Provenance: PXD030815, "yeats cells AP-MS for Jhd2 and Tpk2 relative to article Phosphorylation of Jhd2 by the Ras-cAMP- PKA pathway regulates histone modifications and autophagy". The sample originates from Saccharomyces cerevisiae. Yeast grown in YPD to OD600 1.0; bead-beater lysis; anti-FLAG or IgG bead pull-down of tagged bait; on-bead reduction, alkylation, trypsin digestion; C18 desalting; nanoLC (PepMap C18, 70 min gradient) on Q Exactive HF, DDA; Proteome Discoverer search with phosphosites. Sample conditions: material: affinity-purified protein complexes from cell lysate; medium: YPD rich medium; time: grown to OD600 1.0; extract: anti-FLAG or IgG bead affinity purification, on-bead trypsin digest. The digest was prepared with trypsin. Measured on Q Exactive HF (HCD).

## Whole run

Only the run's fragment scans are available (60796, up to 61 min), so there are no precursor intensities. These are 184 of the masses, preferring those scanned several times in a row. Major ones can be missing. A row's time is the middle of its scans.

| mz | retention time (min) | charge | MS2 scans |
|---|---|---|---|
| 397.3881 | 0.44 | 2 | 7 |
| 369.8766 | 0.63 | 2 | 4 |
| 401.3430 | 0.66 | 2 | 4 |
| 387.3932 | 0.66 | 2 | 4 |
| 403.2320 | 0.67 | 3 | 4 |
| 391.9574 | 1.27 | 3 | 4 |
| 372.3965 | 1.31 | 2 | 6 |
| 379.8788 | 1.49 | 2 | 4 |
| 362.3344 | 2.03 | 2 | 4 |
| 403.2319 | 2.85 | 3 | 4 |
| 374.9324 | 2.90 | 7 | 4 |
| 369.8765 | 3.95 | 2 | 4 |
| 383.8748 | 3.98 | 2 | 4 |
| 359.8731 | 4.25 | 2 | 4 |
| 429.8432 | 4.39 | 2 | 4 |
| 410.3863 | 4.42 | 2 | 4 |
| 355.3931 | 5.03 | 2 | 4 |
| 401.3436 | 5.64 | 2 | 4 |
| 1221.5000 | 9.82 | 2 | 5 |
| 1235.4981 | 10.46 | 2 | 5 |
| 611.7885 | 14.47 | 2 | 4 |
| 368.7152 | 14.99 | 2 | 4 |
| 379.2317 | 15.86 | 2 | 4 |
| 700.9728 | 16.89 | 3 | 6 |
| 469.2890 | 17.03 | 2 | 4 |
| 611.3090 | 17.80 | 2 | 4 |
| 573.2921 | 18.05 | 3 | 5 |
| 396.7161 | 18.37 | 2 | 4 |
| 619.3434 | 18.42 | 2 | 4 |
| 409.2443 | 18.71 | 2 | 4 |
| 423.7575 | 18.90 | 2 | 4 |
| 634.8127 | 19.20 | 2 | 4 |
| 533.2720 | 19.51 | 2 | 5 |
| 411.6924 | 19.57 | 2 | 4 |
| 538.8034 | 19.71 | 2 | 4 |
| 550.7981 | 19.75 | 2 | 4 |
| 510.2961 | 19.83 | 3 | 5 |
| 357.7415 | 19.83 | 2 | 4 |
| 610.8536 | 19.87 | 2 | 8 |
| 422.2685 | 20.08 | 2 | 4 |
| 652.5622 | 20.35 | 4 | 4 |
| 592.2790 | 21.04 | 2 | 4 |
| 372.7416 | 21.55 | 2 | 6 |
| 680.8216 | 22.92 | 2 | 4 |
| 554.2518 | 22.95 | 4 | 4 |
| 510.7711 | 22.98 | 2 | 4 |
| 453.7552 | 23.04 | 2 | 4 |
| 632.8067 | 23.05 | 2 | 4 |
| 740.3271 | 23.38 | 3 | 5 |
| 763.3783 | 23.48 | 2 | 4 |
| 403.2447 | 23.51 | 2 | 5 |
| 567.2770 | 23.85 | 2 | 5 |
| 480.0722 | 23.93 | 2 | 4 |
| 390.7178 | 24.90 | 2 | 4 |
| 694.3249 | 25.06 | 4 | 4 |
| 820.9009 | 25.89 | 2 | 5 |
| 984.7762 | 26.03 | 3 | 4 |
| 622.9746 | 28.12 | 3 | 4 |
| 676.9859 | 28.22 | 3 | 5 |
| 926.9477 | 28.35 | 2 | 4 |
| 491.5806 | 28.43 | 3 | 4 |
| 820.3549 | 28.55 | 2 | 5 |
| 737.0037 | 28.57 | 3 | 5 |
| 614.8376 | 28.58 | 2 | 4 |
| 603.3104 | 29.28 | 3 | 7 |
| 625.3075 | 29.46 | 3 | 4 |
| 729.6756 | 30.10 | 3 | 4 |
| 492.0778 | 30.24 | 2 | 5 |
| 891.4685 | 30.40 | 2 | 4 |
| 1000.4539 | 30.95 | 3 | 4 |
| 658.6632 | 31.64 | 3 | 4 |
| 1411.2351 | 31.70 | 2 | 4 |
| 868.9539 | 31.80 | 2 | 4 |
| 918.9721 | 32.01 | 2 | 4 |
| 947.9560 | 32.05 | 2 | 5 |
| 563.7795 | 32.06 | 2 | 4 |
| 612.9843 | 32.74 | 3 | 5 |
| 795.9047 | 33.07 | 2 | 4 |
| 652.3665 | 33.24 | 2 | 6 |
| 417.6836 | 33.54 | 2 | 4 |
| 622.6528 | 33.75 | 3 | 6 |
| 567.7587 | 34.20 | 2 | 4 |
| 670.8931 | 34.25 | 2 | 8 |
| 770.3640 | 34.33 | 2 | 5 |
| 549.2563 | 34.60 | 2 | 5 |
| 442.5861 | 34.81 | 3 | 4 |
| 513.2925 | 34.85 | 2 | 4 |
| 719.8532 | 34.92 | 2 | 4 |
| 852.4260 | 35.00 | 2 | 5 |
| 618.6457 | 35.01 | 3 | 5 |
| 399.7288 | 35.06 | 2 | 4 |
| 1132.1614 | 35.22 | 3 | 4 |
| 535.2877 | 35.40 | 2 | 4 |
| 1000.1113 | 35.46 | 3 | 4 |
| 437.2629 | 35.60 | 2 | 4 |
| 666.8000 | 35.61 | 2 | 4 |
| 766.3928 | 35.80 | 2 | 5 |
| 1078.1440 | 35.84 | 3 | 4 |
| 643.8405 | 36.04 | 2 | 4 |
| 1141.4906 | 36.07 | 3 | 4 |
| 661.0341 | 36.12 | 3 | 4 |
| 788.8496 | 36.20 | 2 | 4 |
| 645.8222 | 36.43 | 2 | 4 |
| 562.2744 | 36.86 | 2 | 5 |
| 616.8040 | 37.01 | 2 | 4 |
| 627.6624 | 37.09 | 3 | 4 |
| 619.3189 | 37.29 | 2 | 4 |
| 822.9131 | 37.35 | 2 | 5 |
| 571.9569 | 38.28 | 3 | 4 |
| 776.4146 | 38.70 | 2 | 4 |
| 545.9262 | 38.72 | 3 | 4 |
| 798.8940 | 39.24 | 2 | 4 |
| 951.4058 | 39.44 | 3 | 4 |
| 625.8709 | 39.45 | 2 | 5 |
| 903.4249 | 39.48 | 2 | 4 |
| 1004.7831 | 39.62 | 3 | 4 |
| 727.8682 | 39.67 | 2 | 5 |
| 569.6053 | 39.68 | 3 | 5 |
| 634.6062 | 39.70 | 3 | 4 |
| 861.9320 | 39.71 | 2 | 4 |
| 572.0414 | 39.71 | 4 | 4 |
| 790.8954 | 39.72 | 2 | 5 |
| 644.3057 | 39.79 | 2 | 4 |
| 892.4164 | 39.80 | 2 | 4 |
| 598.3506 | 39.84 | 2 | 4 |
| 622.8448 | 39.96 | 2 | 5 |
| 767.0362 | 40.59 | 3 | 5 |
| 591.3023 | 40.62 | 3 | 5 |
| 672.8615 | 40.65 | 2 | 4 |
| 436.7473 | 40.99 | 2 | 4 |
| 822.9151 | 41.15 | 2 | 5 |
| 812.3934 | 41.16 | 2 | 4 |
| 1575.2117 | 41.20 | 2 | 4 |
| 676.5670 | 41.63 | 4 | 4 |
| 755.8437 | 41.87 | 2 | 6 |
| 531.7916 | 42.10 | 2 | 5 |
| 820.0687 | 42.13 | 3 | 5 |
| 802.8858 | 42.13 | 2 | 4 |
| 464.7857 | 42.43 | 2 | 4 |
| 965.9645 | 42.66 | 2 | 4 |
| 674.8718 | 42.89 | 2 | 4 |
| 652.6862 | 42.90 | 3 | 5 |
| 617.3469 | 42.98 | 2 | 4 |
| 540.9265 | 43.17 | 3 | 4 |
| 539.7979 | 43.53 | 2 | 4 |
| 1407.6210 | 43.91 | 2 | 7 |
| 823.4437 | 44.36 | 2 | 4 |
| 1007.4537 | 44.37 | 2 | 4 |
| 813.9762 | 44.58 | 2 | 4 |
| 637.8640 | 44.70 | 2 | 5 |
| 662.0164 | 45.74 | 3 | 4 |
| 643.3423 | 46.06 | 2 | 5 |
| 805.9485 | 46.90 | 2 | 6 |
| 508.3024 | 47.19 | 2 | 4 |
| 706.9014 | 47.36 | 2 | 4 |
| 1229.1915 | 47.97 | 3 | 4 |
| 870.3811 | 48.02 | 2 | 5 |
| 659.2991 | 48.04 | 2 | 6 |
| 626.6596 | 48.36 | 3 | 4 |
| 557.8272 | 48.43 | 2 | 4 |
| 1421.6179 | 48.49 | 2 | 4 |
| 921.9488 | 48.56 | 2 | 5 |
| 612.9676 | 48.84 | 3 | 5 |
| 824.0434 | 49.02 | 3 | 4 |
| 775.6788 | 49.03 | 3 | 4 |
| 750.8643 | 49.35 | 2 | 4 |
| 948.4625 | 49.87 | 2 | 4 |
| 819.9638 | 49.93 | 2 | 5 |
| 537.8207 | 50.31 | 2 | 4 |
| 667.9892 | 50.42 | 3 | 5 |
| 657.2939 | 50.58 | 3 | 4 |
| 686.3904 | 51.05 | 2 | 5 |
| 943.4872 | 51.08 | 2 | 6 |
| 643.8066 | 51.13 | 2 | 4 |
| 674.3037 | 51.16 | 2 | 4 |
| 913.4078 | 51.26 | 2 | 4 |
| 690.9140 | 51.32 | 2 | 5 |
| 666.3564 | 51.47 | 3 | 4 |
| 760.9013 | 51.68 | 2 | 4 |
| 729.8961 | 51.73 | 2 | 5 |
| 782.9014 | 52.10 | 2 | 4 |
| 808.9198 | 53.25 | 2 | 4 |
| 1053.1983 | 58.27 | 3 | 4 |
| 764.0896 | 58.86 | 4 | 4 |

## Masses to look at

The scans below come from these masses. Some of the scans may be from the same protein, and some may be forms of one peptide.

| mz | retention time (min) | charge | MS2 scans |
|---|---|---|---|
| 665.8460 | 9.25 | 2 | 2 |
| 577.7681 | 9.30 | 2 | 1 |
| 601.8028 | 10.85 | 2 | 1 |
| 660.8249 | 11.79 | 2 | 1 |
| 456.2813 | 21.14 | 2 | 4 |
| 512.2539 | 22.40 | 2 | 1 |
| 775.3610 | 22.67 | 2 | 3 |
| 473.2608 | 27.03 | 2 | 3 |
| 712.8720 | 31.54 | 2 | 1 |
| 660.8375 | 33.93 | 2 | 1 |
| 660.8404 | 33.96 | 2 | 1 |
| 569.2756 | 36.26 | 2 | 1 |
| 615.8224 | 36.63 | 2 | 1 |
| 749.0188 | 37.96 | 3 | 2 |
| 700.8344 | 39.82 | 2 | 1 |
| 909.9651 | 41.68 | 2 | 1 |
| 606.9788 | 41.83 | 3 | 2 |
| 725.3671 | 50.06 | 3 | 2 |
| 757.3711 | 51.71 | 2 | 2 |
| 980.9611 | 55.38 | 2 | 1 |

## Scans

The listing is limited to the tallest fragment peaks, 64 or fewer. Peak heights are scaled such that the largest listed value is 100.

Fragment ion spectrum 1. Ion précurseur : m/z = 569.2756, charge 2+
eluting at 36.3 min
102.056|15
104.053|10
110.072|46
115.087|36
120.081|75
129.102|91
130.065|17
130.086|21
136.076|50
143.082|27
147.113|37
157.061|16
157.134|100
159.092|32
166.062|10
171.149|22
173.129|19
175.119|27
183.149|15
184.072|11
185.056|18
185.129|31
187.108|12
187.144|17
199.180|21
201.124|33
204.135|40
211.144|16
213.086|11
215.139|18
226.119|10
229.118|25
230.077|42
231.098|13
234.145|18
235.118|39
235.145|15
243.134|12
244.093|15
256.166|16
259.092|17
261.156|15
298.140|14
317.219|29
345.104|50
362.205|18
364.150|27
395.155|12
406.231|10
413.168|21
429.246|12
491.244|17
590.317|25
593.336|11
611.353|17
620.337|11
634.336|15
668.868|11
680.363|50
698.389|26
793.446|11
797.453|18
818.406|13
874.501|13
Hits:
* NN(+0.98)DISFEIGK, weak
* N(+0.98)NDISFEIGK, weak
Positional isomers that this scan does not fully resolve.
From: Clustered mitochondria protein 1 (CLU1, Q03690)
Ion assignments for the first candidate: [(102.056, "imm. E"), (120.081, "imm. F"), (129.102, "y1-H2O"), (130.086, "y1-NH3"), (147.113, "y1"), (187.108, "y2-NH3"), (204.135, "y2"), (230.077, "b2"), (317.219, "y3"), (345.104, "b3"), (364.150, "int SFE"), (593.336, "y5"), (680.363, "y6"), (793.446, "y7")]

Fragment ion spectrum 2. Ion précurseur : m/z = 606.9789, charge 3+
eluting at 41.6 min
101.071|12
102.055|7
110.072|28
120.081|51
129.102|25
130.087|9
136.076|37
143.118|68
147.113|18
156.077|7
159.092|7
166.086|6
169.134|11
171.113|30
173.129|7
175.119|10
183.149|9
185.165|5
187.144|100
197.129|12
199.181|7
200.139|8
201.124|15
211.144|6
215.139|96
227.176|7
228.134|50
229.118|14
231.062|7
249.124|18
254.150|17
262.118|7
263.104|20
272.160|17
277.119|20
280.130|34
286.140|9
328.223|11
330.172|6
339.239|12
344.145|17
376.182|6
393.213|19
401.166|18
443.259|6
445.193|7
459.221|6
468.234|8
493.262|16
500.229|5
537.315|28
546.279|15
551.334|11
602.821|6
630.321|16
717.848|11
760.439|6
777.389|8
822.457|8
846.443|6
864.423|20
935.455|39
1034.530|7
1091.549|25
Hits:
* GLTIDDLGVASFHGTSTK, very strong
From: Fatty acid synthase subunit alpha (FAS2, P19097)
Ion assignments: [(110.072, "imm. H"), (120.081, "imm. F"), (129.102, "y1-H2O"), (130.087, "y1-NH3"), (143.118, "a2"), (147.113, "y1"), (171.113, "b2"), (228.134, "int GVA"), (254.150, "b3-H2O"), (272.160, "b3"), (286.140, "int DLG"), (328.223, "int LTI"), (344.145, "int IDD"), (401.166, "int DDLG"), (445.193, "int TIDD"), (468.234, "y9 2+"), (493.262, "y5"), (546.279, "y11 2+"), (602.821, "y12 2+"), (630.321, "y6"), (717.848, "y14 2+"), (777.389, "y7"), (864.423, "y8"), (935.455, "y9"), (1034.530, "y10"), (1091.549, "y11")]

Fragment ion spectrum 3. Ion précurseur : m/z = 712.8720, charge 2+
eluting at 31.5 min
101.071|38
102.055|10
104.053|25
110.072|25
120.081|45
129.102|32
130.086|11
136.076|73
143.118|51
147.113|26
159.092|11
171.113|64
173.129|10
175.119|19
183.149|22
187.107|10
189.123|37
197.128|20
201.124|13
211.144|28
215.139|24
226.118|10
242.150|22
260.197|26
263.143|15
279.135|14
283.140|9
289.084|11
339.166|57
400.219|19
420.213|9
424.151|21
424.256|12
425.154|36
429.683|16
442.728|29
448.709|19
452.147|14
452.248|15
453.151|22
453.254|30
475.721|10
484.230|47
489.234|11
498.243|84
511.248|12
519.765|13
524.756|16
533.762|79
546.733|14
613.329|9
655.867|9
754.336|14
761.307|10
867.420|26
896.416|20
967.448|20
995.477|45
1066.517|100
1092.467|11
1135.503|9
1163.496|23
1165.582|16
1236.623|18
Hits:
* VSISHDDLQAVAVA, very strong
From: Fatty acid synthase subunit alpha (FAS2, P19097)
Ion assignments: [(101.071, "imm. Q"), (110.072, "imm. H"), (171.113, "y2-H2O"), (187.107, "b2"), (189.123, "y2"), (242.150, "y3-H2O"), (489.234, "b9-H2O 2+"), (498.243, "b9 2+"), (511.248, "y10-NH3 2+"), (519.765, "y10 2+"), (524.756, "b10-H2O 2+"), (533.762, "b10 2+"), (754.336, "b7"), (867.420, "b8"), (995.477, "b9"), (1066.517, "b10"), (1165.582, "b11"), (1236.623, "b12")]

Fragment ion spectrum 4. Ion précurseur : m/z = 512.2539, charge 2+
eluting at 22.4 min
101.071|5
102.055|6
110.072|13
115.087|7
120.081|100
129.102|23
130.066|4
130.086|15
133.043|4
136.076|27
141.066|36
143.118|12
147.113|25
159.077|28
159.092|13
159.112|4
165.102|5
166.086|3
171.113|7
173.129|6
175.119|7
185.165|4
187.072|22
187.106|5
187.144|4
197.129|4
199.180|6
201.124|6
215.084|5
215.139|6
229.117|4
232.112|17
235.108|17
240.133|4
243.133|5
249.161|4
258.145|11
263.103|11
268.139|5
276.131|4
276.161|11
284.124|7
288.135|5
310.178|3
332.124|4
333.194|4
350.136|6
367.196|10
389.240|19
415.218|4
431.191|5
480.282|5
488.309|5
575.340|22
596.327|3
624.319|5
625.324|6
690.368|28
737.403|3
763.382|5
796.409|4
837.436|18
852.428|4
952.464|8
Hits:
* ADFDSVLEK, very strong
From: Clustered mitochondria protein 1 (CLU1, Q03690)
Ion assignments: [(102.055, "imm. E"), (120.081, "imm. F"), (129.102, "y1-H2O"), (130.086, "y1-NH3"), (147.113, "y1"), (159.077, "a2"), (159.112, "int SV-CO"), (187.072, "b2"), (187.106, "int SV"), (215.139, "int LE-CO"), (235.108, "int DF-CO"), (243.133, "int LE"), (258.145, "y2-H2O"), (263.103, "int DF"), (332.124, "int FDS-H2O"), (350.136, "int FDS"), (389.240, "y3"), (415.218, "int DSVL"), (488.309, "y4"), (575.340, "y5"), (690.368, "y6"), (837.436, "y7"), (952.464, "y8")]

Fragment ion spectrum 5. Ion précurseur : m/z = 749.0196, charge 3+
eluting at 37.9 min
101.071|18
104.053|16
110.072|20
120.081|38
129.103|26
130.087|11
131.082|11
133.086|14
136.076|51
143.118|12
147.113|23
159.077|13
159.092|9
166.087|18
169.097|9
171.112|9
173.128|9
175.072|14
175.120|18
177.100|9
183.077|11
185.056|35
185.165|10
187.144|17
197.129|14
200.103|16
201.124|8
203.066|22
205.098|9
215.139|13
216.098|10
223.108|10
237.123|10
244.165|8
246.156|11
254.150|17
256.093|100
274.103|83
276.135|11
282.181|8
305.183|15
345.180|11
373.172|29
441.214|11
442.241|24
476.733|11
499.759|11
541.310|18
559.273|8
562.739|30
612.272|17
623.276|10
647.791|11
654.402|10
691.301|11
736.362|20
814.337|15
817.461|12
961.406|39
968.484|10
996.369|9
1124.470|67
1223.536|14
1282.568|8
Hits:
* GTIGFQSYEDDSQYIVHSAK, strong
From: Pre-mRNA-processing factor 19 (PRP19, P32523)
Ion assignments: [(101.071, "imm. Q"), (110.072, "imm. H"), (120.081, "imm. F"), (129.103, "y1-H2O"), (130.087, "y1-NH3"), (131.082, "a2"), (136.076, "imm. Y"), (147.113, "y1"), (159.077, "b2"), (201.124, "y2-NH3"), (244.165, "a3"), (254.150, "b3-H2O"), (305.183, "y3"), (442.241, "y4"), (541.310, "y5"), (817.461, "y7")]

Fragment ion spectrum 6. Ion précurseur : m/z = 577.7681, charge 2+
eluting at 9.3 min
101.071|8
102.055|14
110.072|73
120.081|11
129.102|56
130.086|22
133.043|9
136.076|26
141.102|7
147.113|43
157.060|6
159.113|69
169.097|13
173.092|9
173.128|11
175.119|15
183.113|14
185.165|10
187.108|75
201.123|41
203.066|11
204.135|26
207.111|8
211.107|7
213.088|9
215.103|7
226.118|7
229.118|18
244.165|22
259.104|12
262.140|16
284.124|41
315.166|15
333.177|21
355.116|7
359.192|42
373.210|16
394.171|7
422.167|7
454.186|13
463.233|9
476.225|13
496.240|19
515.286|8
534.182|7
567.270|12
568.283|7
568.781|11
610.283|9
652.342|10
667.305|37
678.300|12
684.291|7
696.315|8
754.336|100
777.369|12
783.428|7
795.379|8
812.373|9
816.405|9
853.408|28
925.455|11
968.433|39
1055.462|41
Hits:
* VSDVSGNYEGK, very strong
From: Clustered mitochondria protein 1 (CLU1, Q03690)
Ion assignments: [(102.055, "imm. E"), (129.102, "y1-H2O"), (130.086, "y1-NH3"), (136.076, "imm. Y"), (147.113, "y1"), (159.113, "a2"), (169.097, "b2-H2O"), (187.108, "b2"), (203.066, "int SD"), (204.135, "y2"), (215.103, "int DV"), (259.104, "int SGN"), (284.124, "b3-H2O"), (315.166, "y3-H2O"), (333.177, "y3"), (422.167, "int SGNY"), (496.240, "y4"), (610.283, "y5"), (667.305, "y6"), (754.336, "y7"), (853.408, "y8"), (968.433, "y9"), (1055.462, "y10")]

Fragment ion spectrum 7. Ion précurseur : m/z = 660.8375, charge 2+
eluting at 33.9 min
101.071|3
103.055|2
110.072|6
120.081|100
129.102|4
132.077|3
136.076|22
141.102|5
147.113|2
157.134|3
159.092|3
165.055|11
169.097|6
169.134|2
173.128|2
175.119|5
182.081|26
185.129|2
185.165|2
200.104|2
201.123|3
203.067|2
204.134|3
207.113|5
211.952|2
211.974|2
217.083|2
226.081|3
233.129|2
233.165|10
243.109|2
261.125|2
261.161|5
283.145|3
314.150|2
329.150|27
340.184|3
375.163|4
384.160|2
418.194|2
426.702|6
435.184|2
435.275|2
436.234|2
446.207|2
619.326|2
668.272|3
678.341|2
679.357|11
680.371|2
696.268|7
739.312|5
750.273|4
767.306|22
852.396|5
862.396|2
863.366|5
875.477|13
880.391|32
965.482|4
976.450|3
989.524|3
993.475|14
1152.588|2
Hits:
* APYNPVPPFYR, weak
From: Clustered mitochondria protein 1 (CLU1, Q03690), if the peptide is right
Ion assignments: [(120.081, "imm. F"), (136.076, "imm. Y"), (141.102, "a2"), (169.097, "b2"), (175.119, "y1"), (314.150, "b3-H2O"), (340.184, "y5 2+"), (446.207, "b4"), (679.357, "y5"), (875.477, "y7"), (965.482, "b9-H2O"), (989.524, "y8"), (1152.588, "y9")]

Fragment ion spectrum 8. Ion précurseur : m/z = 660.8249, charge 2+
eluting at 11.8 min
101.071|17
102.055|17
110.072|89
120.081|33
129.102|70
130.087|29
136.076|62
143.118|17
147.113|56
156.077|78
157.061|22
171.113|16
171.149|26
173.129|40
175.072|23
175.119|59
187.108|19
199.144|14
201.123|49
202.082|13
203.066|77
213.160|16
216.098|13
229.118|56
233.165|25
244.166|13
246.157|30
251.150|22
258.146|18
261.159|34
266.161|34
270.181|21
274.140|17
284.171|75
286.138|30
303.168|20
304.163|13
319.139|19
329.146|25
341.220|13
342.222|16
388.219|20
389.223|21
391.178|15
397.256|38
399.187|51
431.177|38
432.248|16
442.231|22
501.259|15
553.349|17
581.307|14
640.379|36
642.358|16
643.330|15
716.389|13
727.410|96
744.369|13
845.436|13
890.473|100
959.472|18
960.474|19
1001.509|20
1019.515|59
Hits:
* SDVEYSSGVLHK, very strong
From: Pre-mRNA-processing factor 19 (PRP19, P32523)
Ion assignments: [(102.055, "imm. E"), (110.072, "imm. H"), (129.102, "y1-H2O"), (130.087, "y1-NH3"), (136.076, "imm. Y"), (147.113, "y1"), (175.072, "a2"), (201.123, "int VE-CO"), (203.066, "b2"), (213.160, "int VL"), (229.118, "int VE"), (251.150, "int LH"), (266.161, "y2-H2O"), (270.181, "int GVL"), (274.140, "a3"), (284.171, "y2"), (397.256, "y3"), (431.177, "b4"), (501.259, "y9-H2O 2+"), (553.349, "y5"), (640.379, "y6"), (727.410, "y7"), (890.473, "y8"), (1001.509, "y9-H2O"), (1019.515, "y9")]

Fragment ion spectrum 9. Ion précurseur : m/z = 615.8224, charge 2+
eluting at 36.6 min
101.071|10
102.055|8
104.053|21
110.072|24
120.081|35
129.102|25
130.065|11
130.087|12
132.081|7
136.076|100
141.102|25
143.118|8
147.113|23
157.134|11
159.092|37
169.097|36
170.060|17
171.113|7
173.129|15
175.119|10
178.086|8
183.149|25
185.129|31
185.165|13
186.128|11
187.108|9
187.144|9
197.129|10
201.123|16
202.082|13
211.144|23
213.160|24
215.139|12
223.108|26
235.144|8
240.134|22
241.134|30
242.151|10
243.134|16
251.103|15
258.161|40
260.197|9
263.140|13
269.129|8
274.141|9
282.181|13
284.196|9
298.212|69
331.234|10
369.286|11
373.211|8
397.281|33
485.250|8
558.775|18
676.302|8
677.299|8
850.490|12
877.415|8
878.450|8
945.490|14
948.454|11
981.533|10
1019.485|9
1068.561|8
Hits:
* WVENELEALK, moderate
From: Fatty acid synthase subunit alpha (FAS2, P19097), if the peptide is right
Ion assignments: [(102.055, "imm. E"), (129.102, "y1-H2O"), (130.087, "y1-NH3"), (147.113, "y1"), (159.092, "imm. W"), (258.161, "a2"), (260.197, "y2"), (331.234, "y3"), (945.490, "y8")]

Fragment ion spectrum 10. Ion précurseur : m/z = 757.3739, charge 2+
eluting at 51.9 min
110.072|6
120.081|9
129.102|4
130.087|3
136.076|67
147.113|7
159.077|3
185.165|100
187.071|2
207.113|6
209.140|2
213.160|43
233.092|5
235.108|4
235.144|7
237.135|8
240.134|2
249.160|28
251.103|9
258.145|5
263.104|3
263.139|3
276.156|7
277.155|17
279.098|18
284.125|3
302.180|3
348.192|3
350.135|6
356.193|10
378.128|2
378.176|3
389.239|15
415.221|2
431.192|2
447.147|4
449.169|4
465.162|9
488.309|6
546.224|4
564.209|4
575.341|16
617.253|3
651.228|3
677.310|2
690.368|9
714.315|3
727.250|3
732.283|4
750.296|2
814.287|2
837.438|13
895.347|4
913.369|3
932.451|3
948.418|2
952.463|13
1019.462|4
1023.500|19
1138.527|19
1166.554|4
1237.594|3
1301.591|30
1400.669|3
Against scan 4, the neutral mass is about 490.24 Da heavier. Recurring here: scan 4's y1, y3, y4, y5, y6, y7 and y8. Moved by the same mass: scan 4's b2 to 677.310 (b6 here).
Hits:
* IVYDADFDSVLEK, very strong
From: Clustered mitochondria protein 1 (CLU1, Q03690)
Ion assignments: [(120.081, "imm. F"), (129.102, "y1-H2O"), (130.087, "y1-NH3"), (136.076, "imm. Y"), (147.113, "y1"), (159.077, "int DA-CO"), (185.165, "a2"), (187.071, "int DA"), (213.160, "b2"), (235.108, "int DF-CO"), (235.144, "int VY-CO"), (251.103, "int YD-CO"), (258.145, "y2-H2O"), (263.104, "int DF"), (263.139, "int VY"), (276.156, "y2"), (279.098, "int YD"), (350.135, "int YDA"), (378.128, "int DFD"), (389.239, "y3"), (415.221, "int DSVL"), (449.169, "int DADF"), (465.162, "int YDAD"), (488.309, "y4"), (575.341, "y5"), (677.310, "b6"), (690.368, "y6"), (837.438, "y7"), (952.463, "y8"), (1023.500, "y9"), (1138.527, "y10"), (1301.591, "y11"), (1400.669, "y12")]

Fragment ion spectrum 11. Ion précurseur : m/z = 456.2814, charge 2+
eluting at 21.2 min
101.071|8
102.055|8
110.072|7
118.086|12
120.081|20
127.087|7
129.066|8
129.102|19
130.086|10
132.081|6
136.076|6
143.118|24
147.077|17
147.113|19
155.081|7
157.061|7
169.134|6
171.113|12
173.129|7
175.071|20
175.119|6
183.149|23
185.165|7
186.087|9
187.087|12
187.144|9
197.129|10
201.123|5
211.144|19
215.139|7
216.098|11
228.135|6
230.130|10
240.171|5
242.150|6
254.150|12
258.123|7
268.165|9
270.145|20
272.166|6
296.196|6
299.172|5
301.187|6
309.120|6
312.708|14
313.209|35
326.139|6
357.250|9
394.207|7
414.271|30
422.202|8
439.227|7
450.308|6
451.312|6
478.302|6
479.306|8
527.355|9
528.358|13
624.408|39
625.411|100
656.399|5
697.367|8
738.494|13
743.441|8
Hits:
* SSLPLGPIK, very strong
From: Clustered mitochondria protein 1 (CLU1, Q03690)
Ion assignments: [(129.102, "y1-H2O"), (130.086, "y1-NH3"), (147.077, "a2"), (147.113, "y1"), (157.061, "b2-H2O"), (175.071, "b2"), (268.165, "int PLG"), (270.145, "b3-H2O"), (312.708, "y6 2+"), (357.250, "y3"), (414.271, "y4"), (478.302, "int PLGPI"), (527.355, "y5"), (624.408, "y6")]

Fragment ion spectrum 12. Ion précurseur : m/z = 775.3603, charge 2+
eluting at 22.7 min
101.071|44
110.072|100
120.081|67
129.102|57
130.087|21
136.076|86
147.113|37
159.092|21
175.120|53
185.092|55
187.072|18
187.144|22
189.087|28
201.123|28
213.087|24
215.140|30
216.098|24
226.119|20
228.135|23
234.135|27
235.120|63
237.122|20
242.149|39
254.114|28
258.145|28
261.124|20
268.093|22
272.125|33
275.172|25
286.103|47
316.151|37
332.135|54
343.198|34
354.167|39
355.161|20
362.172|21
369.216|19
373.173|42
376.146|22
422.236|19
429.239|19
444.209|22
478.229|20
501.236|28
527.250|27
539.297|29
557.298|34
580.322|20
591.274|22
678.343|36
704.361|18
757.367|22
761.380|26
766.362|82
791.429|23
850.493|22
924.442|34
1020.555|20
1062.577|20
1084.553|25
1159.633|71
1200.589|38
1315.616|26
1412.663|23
Hits:
* HPDYLYGAITEDR, strong
From: Fatty acid synthase subunit alpha (FAS2, P19097)
Ion assignments: [(110.072, "imm. H"), (136.076, "imm. Y"), (175.120, "y1"), (235.120, "b2"), (242.149, "int GAI"), (332.135, "b3-H2O"), (343.198, "int GAIT"), (704.361, "y6"), (761.380, "y7"), (766.362, "precursor-H2O 2+"), (924.442, "y8"), (1200.589, "y10"), (1315.616, "y11"), (1412.663, "y12")]

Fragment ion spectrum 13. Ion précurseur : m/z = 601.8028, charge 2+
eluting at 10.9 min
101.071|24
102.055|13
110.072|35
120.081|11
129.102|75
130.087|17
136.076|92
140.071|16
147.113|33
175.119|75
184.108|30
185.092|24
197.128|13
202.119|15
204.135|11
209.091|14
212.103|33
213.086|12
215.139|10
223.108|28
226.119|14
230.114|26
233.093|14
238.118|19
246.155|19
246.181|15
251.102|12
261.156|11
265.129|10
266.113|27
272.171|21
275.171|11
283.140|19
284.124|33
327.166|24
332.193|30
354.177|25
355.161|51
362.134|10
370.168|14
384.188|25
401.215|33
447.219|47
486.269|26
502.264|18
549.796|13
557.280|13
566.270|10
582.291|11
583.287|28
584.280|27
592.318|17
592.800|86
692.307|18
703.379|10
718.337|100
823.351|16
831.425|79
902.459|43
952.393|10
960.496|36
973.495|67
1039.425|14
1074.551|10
Hits:
* QTAALDTTPER, very strong
From: Clustered mitochondria protein 1 (CLU1, Q03690)
Ion assignments: [(101.071, "a1"), (102.055, "imm. E"), (175.119, "y1"), (202.119, "a2"), (212.103, "b2-H2O"), (213.086, "b2-NH3"), (230.114, "b2"), (283.140, "b3-H2O"), (284.124, "b3-NH3"), (354.177, "b4-H2O"), (355.161, "b4-NH3"), (384.188, "y3-NH3"), (401.215, "y3"), (502.264, "y4"), (582.291, "b6-H2O"), (592.800, "precursor-H2O 2+"), (718.337, "y6"), (831.425, "y7"), (902.459, "y8"), (973.495, "y9"), (1074.551, "y10")]

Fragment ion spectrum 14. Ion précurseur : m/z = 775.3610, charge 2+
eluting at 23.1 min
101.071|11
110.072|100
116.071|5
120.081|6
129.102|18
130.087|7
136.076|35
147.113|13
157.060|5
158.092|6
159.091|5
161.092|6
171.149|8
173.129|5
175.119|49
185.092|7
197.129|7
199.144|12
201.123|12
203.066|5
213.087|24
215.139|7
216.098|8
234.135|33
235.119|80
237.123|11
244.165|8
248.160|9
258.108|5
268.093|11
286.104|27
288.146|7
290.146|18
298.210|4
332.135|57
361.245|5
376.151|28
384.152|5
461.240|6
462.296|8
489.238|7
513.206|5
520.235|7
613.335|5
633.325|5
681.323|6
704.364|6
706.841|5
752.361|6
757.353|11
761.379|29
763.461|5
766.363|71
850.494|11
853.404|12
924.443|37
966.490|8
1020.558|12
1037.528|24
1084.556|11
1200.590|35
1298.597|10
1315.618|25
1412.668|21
Same precursor as scan 12 and at about the same time. The peaks in common include scan 12's b2, y1, y6, y7, y8, y10, y11 and y12.
Hits:
* HPDYLYGAITEDR, strong
From: Fatty acid synthase subunit alpha (FAS2, P19097)
Ion assignments: [(110.072, "imm. H"), (136.076, "imm. Y"), (158.092, "y1-NH3"), (175.119, "y1"), (185.092, "int PD-CO"), (197.129, "int IT-H2O"), (213.087, "int PD"), (215.139, "int IT"), (235.119, "b2"), (290.146, "y2"), (332.135, "b3-H2O"), (376.151, "int PDY"), (489.238, "int PDYL"), (513.206, "b4"), (520.235, "y4"), (633.325, "y5"), (704.364, "y6"), (706.841, "y12 2+"), (761.379, "y7"), (766.363, "precursor-H2O 2+"), (924.443, "y8"), (1037.528, "y9"), (1200.590, "y10"), (1298.597, "y11-NH3"), (1315.618, "y11"), (1412.668, "y12")]

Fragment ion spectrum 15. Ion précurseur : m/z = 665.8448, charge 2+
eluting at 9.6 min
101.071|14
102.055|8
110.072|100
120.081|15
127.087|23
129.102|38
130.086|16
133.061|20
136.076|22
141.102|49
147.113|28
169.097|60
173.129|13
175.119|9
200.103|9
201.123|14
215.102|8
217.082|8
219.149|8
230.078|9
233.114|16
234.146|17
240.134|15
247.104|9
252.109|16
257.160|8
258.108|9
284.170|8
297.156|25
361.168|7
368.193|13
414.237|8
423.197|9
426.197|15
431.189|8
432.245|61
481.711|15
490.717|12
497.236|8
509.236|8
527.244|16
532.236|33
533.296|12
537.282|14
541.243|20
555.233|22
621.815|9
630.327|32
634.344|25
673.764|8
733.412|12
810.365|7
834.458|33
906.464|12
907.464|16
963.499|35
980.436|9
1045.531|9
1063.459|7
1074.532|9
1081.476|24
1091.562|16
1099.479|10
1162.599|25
Hits:
* APAQETVTTPTSK, very strong
From: Serine/threonine-protein kinase STE20 (STE20, Q03497)
Ion assignments: [(101.071, "imm. Q"), (102.055, "imm. E"), (129.102, "y1-H2O"), (130.086, "y1-NH3"), (141.102, "a2"), (147.113, "y1"), (169.097, "b2"), (173.129, "int TV-CO"), (200.103, "int AQ"), (201.123, "int TV"), (234.146, "y2"), (240.134, "b3"), (258.108, "int QE"), (297.156, "int PAQ"), (368.193, "b4"), (414.237, "y4-H2O"), (426.197, "int PAQE"), (432.245, "y4"), (497.236, "b5"), (527.244, "int PAQET"), (533.296, "y5"), (537.282, "y10-H2O 2+"), (621.815, "y12-NH3 2+"), (630.327, "y12 2+"), (634.344, "y6"), (733.412, "y7"), (834.458, "y8"), (963.499, "y9"), (1074.532, "y10-NH3"), (1091.562, "y10"), (1162.599, "y11")]

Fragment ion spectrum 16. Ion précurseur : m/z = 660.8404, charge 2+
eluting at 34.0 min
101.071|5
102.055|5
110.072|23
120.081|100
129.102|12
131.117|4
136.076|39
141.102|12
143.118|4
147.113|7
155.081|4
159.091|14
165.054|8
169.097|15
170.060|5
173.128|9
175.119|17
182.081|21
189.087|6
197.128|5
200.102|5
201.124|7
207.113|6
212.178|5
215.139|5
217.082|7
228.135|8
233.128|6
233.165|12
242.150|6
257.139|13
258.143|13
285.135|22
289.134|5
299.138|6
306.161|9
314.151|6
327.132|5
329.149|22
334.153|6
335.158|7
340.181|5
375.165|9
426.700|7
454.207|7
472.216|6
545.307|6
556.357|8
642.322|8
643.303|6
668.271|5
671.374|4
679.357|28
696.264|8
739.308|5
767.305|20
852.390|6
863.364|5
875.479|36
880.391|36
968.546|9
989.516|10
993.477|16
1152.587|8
Hits:
* APYNPVPPFYR, very strong
From: Clustered mitochondria protein 1 (CLU1, Q03690)
Ion assignments: [(120.081, "imm. F"), (136.076, "imm. Y"), (141.102, "a2"), (169.097, "b2"), (175.119, "y1"), (314.151, "b3-H2O"), (340.181, "y5 2+"), (375.165, "int PYN"), (472.216, "int PYNP"), (642.322, "b6"), (679.357, "y5"), (875.479, "y7"), (989.516, "y8"), (1152.587, "y9")]

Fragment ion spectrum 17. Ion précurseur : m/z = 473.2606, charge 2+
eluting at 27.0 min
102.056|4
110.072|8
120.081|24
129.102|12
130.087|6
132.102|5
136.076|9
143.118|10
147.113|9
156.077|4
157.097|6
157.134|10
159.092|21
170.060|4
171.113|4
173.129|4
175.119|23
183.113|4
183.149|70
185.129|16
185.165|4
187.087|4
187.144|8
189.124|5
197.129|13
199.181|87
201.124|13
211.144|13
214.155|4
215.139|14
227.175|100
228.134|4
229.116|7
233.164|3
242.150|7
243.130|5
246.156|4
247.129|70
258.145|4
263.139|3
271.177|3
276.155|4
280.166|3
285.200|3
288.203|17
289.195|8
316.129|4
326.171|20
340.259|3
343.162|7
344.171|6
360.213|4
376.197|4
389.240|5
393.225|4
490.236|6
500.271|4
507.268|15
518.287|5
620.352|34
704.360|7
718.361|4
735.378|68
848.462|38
Hits:
* PLDINFAR, very strong
From: Clustered mitochondria protein 1 (CLU1, Q03690)
Ion assignments: [(120.081, "imm. F"), (175.119, "y1"), (183.149, "a2"), (211.144, "b2"), (246.156, "y2"), (326.171, "b3"), (343.162, "int DIN"), (376.197, "y3-NH3"), (393.225, "y3"), (490.236, "y4-NH3"), (507.268, "y4"), (620.352, "y5"), (735.378, "y6"), (848.462, "y7")]

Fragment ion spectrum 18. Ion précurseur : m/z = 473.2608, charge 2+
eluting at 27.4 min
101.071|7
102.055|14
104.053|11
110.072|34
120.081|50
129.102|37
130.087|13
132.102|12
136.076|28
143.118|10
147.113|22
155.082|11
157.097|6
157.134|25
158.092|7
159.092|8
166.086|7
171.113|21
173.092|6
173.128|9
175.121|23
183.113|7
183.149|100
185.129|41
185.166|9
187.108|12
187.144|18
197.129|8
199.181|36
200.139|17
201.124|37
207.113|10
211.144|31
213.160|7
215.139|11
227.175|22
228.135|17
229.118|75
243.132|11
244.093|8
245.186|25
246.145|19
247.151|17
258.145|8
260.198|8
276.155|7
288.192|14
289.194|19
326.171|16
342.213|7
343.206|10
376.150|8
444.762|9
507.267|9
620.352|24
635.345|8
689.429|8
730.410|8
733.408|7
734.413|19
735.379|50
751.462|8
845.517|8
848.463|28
Same precursor as scan 17 and at about the same time. The peaks in common include scan 17's b2, b3, y1, y4, y5, y6 and y7.
Hits:
* PLDINFAR, very strong
From: Clustered mitochondria protein 1 (CLU1, Q03690)
Ion assignments: [(120.081, "imm. F"), (158.092, "y1-NH3"), (175.121, "y1"), (183.149, "a2"), (211.144, "b2"), (326.171, "b3"), (507.267, "y4"), (620.352, "y5"), (735.379, "y6"), (848.463, "y7")]

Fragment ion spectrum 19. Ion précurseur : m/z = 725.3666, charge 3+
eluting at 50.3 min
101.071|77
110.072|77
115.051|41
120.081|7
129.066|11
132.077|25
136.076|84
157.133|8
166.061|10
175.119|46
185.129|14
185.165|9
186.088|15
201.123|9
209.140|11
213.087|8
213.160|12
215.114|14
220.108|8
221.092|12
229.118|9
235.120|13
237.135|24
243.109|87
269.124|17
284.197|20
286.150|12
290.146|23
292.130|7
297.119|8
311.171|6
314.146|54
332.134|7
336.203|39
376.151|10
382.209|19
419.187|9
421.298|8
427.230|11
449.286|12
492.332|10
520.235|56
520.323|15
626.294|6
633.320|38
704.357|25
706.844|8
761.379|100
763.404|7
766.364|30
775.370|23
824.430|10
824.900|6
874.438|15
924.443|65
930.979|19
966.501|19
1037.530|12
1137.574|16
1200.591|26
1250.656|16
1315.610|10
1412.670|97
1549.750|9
Relative to scan 14, the neutral mass is about 624.37 Da heavier. Recurring here: scan 14's y6, y7, y8, y9, y10, y11, y12 and y12 2+. Moved by the same mass: that scan's b4 to 1137.574 (b11 here).
Hits:
* GGQAIVVHPDYLYGAITEDR, very strong
From: Fatty acid synthase subunit alpha (FAS2, P19097)
Ion assignments: [(101.071, "imm. Q"), (110.072, "imm. H"), (115.051, "b2"), (129.066, "int GA"), (136.076, "imm. Y"), (157.133, "int AI-CO"), (175.119, "y1"), (185.129, "int AI"), (185.165, "int IV-CO"), (186.088, "int GQ"), (209.140, "int VH-CO"), (213.087, "int PD"), (213.160, "int IV"), (215.114, "a3"), (221.092, "int YG"), (235.120, "int HP"), (237.135, "int VH"), (243.109, "b3"), (284.197, "int AIV"), (286.150, "a4"), (290.146, "y2"), (292.130, "int YGA"), (297.119, "b4-NH3"), (314.146, "b4"), (336.203, "int VVH"), (376.151, "int PDY"), (419.187, "y3"), (427.230, "b5"), (449.286, "int IVVH"), (520.235, "y4"), (633.320, "y5"), (704.357, "y6"), (706.844, "y12 2+"), (761.379, "y7"), (766.364, "y13-H2O 2+"), (775.370, "y13 2+"), (824.900, "y14 2+"), (874.438, "y15 2+"), (924.443, "y8"), (930.979, "y16 2+"), (966.501, "y17 2+"), (1037.530, "y9"), (1137.574, "b11"), (1200.591, "y10"), (1250.656, "b12"), (1315.610, "y11"), (1412.670, "y12")]

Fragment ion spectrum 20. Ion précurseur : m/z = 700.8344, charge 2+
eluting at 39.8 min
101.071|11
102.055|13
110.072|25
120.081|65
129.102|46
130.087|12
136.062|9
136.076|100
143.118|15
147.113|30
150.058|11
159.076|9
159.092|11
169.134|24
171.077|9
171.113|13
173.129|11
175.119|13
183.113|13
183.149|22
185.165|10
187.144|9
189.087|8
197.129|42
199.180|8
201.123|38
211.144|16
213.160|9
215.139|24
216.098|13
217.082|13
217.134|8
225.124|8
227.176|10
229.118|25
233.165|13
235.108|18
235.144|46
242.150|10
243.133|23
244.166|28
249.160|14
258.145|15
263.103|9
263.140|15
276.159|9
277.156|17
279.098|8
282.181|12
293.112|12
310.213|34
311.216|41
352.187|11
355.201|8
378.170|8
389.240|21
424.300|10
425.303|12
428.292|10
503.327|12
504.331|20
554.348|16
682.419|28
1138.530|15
Compared with scan 10, this peptide measures about 113.08 Da lighter. Recurring here: that scan's y1, y2, y3 and y10.
Hits:
* VYDADFDSVLEK, moderate
From: Clustered mitochondria protein 1 (CLU1, Q03690), if the peptide is right
Ion assignments: [(102.055, "imm. E"), (120.081, "imm. F"), (129.102, "y1-H2O"), (130.087, "y1-NH3"), (136.076, "imm. Y"), (147.113, "y1"), (235.144, "a2"), (258.145, "y2-H2O"), (263.140, "b2"), (276.159, "y2"), (378.170, "b3"), (389.240, "y3"), (1138.530, "y10")]

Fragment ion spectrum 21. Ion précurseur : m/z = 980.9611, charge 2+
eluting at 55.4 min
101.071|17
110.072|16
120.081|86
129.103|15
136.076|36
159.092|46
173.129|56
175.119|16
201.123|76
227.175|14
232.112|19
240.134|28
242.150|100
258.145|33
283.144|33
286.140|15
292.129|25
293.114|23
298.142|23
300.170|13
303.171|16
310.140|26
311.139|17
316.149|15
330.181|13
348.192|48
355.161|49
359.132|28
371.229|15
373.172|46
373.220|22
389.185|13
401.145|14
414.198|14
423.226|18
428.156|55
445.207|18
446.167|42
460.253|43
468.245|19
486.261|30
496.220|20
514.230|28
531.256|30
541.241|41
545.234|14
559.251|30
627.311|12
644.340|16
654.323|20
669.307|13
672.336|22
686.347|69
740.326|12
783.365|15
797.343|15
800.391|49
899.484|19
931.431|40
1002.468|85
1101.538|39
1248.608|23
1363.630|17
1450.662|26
Hits:
* SIFYSDFVAMNPESPTR, very strong
From: Clustered mitochondria protein 1 (CLU1, Q03690)
Ion assignments: [(120.081, "imm. F"), (136.076, "imm. Y"), (173.129, "a2"), (175.119, "y1"), (201.123, "b2"), (283.144, "int FY-CO"), (286.140, "int SPT"), (311.139, "int FY"), (330.181, "b3-H2O"), (348.192, "b3"), (373.220, "y3"), (460.253, "y4"), (686.347, "y6"), (783.365, "y7-NH3"), (800.391, "y7"), (931.431, "y8"), (1002.468, "y9"), (1101.538, "y10"), (1248.608, "y11"), (1363.630, "y12"), (1450.662, "y13")]

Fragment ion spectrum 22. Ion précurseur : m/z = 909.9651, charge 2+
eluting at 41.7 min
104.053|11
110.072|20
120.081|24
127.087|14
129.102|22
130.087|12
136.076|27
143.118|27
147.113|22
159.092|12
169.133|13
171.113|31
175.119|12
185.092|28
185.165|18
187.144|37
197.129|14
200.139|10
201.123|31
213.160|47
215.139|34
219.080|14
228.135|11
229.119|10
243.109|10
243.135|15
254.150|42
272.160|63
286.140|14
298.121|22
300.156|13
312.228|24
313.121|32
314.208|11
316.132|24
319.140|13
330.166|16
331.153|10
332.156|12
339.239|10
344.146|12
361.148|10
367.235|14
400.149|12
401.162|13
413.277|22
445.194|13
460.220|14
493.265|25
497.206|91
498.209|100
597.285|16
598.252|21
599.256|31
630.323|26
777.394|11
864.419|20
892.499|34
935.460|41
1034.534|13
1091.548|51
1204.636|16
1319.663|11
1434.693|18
Same neutral mass as scan 2, at another charge and at about the same time. Recurring here: scan 2's y1, y5, y6, y7, y8, y9, y10 and y11.
Hits:
* GLTIDDLGVASFHGTSTK, very strong
From: Fatty acid synthase subunit alpha (FAS2, P19097)
Ion assignments: [(110.072, "imm. H"), (120.081, "imm. F"), (129.102, "y1-H2O"), (130.087, "y1-NH3"), (143.118, "a2"), (147.113, "y1"), (171.113, "b2"), (228.135, "int GVA"), (254.150, "b3-H2O"), (272.160, "b3"), (286.140, "int DLG"), (330.166, "int TID"), (344.146, "int IDD"), (367.235, "b4-H2O"), (445.194, "int TIDD"), (493.265, "y5"), (597.285, "b6-H2O"), (630.323, "y6"), (777.394, "y7"), (864.419, "y8"), (935.460, "y9"), (1034.534, "y10"), (1091.548, "y11"), (1204.636, "y12"), (1319.663, "y13"), (1434.693, "y14")]

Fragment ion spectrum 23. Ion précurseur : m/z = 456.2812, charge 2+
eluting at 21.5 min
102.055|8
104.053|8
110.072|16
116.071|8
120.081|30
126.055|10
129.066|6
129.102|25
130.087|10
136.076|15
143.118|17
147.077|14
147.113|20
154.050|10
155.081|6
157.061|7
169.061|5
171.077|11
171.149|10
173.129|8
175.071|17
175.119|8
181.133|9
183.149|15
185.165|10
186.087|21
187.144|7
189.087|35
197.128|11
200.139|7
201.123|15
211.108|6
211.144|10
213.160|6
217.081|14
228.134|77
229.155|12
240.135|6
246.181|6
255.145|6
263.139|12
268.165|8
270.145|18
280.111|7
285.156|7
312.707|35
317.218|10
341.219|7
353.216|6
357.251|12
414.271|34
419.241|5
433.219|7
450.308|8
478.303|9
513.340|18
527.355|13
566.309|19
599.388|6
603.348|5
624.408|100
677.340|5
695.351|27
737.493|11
The same precursor as scan 11 and at about the same time. Recurring here: that scan's b2, y1, y3, y4, y5, y6 and y6 2+.
Hits:
* SSLPLGPIK, very strong
From: Clustered mitochondria protein 1 (CLU1, Q03690)
Ion assignments: [(129.102, "y1-H2O"), (130.087, "y1-NH3"), (147.077, "a2"), (147.113, "y1"), (157.061, "b2-H2O"), (175.071, "b2"), (268.165, "int PLG"), (270.145, "b3-H2O"), (312.707, "y6 2+"), (357.251, "y3"), (414.271, "y4"), (478.303, "int PLGPI"), (527.355, "y5"), (624.408, "y6"), (737.493, "y7")]

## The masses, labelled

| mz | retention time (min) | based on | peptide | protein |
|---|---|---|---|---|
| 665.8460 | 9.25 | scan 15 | APAQETVTTPTSK | STE20 |
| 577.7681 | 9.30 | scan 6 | VSDVSGNYEGK | CLU1 |
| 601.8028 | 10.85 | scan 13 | QTAALDTTPER | CLU1 |
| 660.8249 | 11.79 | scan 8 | SDVEYSSGVLHK | PRP19 |
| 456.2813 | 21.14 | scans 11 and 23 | SSLPLGPIK | CLU1 |
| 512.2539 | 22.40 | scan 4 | ADFDSVLEK | CLU1 |
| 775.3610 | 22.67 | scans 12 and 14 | HPDYLYGAITEDR | FAS2 |
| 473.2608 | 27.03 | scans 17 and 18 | PLDINFAR | CLU1 |
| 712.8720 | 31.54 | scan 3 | VSISHDDLQAVAVA | FAS2 |
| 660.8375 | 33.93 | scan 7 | APYNPVPPFYR (uncertain) | CLU1, if the peptide is right |
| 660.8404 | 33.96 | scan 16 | APYNPVPPFYR | CLU1 |
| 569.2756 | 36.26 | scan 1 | NN(+0.98)DISFEIGK (site uncertain) | CLU1 |
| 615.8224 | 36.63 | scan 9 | WVENELEALK (uncertain) | FAS2, if the peptide is right |
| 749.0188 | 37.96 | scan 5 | GTIGFQSYEDDSQYIVHSAK | PRP19 |
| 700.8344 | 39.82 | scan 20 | VYDADFDSVLEK (uncertain) | CLU1, if the peptide is right |
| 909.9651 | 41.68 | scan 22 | GLTIDDLGVASFHGTSTK | FAS2 |
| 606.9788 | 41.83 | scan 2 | GLTIDDLGVASFHGTSTK | FAS2 |
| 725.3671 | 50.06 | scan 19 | GGQAIVVHPDYLYGAITEDR | FAS2 |
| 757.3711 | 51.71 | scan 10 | IVYDADFDSVLEK | CLU1 |
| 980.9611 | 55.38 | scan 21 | SIFYSDFVAMNPESPTR | CLU1 |

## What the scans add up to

- Scans 1, 4, 6, 10, 11, 13, 16, 17, 18, 21 and 23: 9 peptides of Clustered mitochondria protein 1 (CLU1, Q03690). These scans cover residues 40-49, 146-154, 223-233, 349-359, 403-419, 433-443, 534-546 and 590-597 of its 1277 residues. Scans 7 and 20 may belong here too.
- Scans 2, 3, 12, 14, 19 and 22: 4 peptides of Fatty acid synthase subunit alpha (FAS2, P19097). These scans cover residues 1530-1547, 1650-1669 and 1869-1882 of its 1887 residues. Scan 9 may belong here too.
- Scans 5 and 8: 2 peptides of Pre-mRNA-processing factor 19 (PRP19, P32523). These scans cover residues 309-340 of its 503 residues.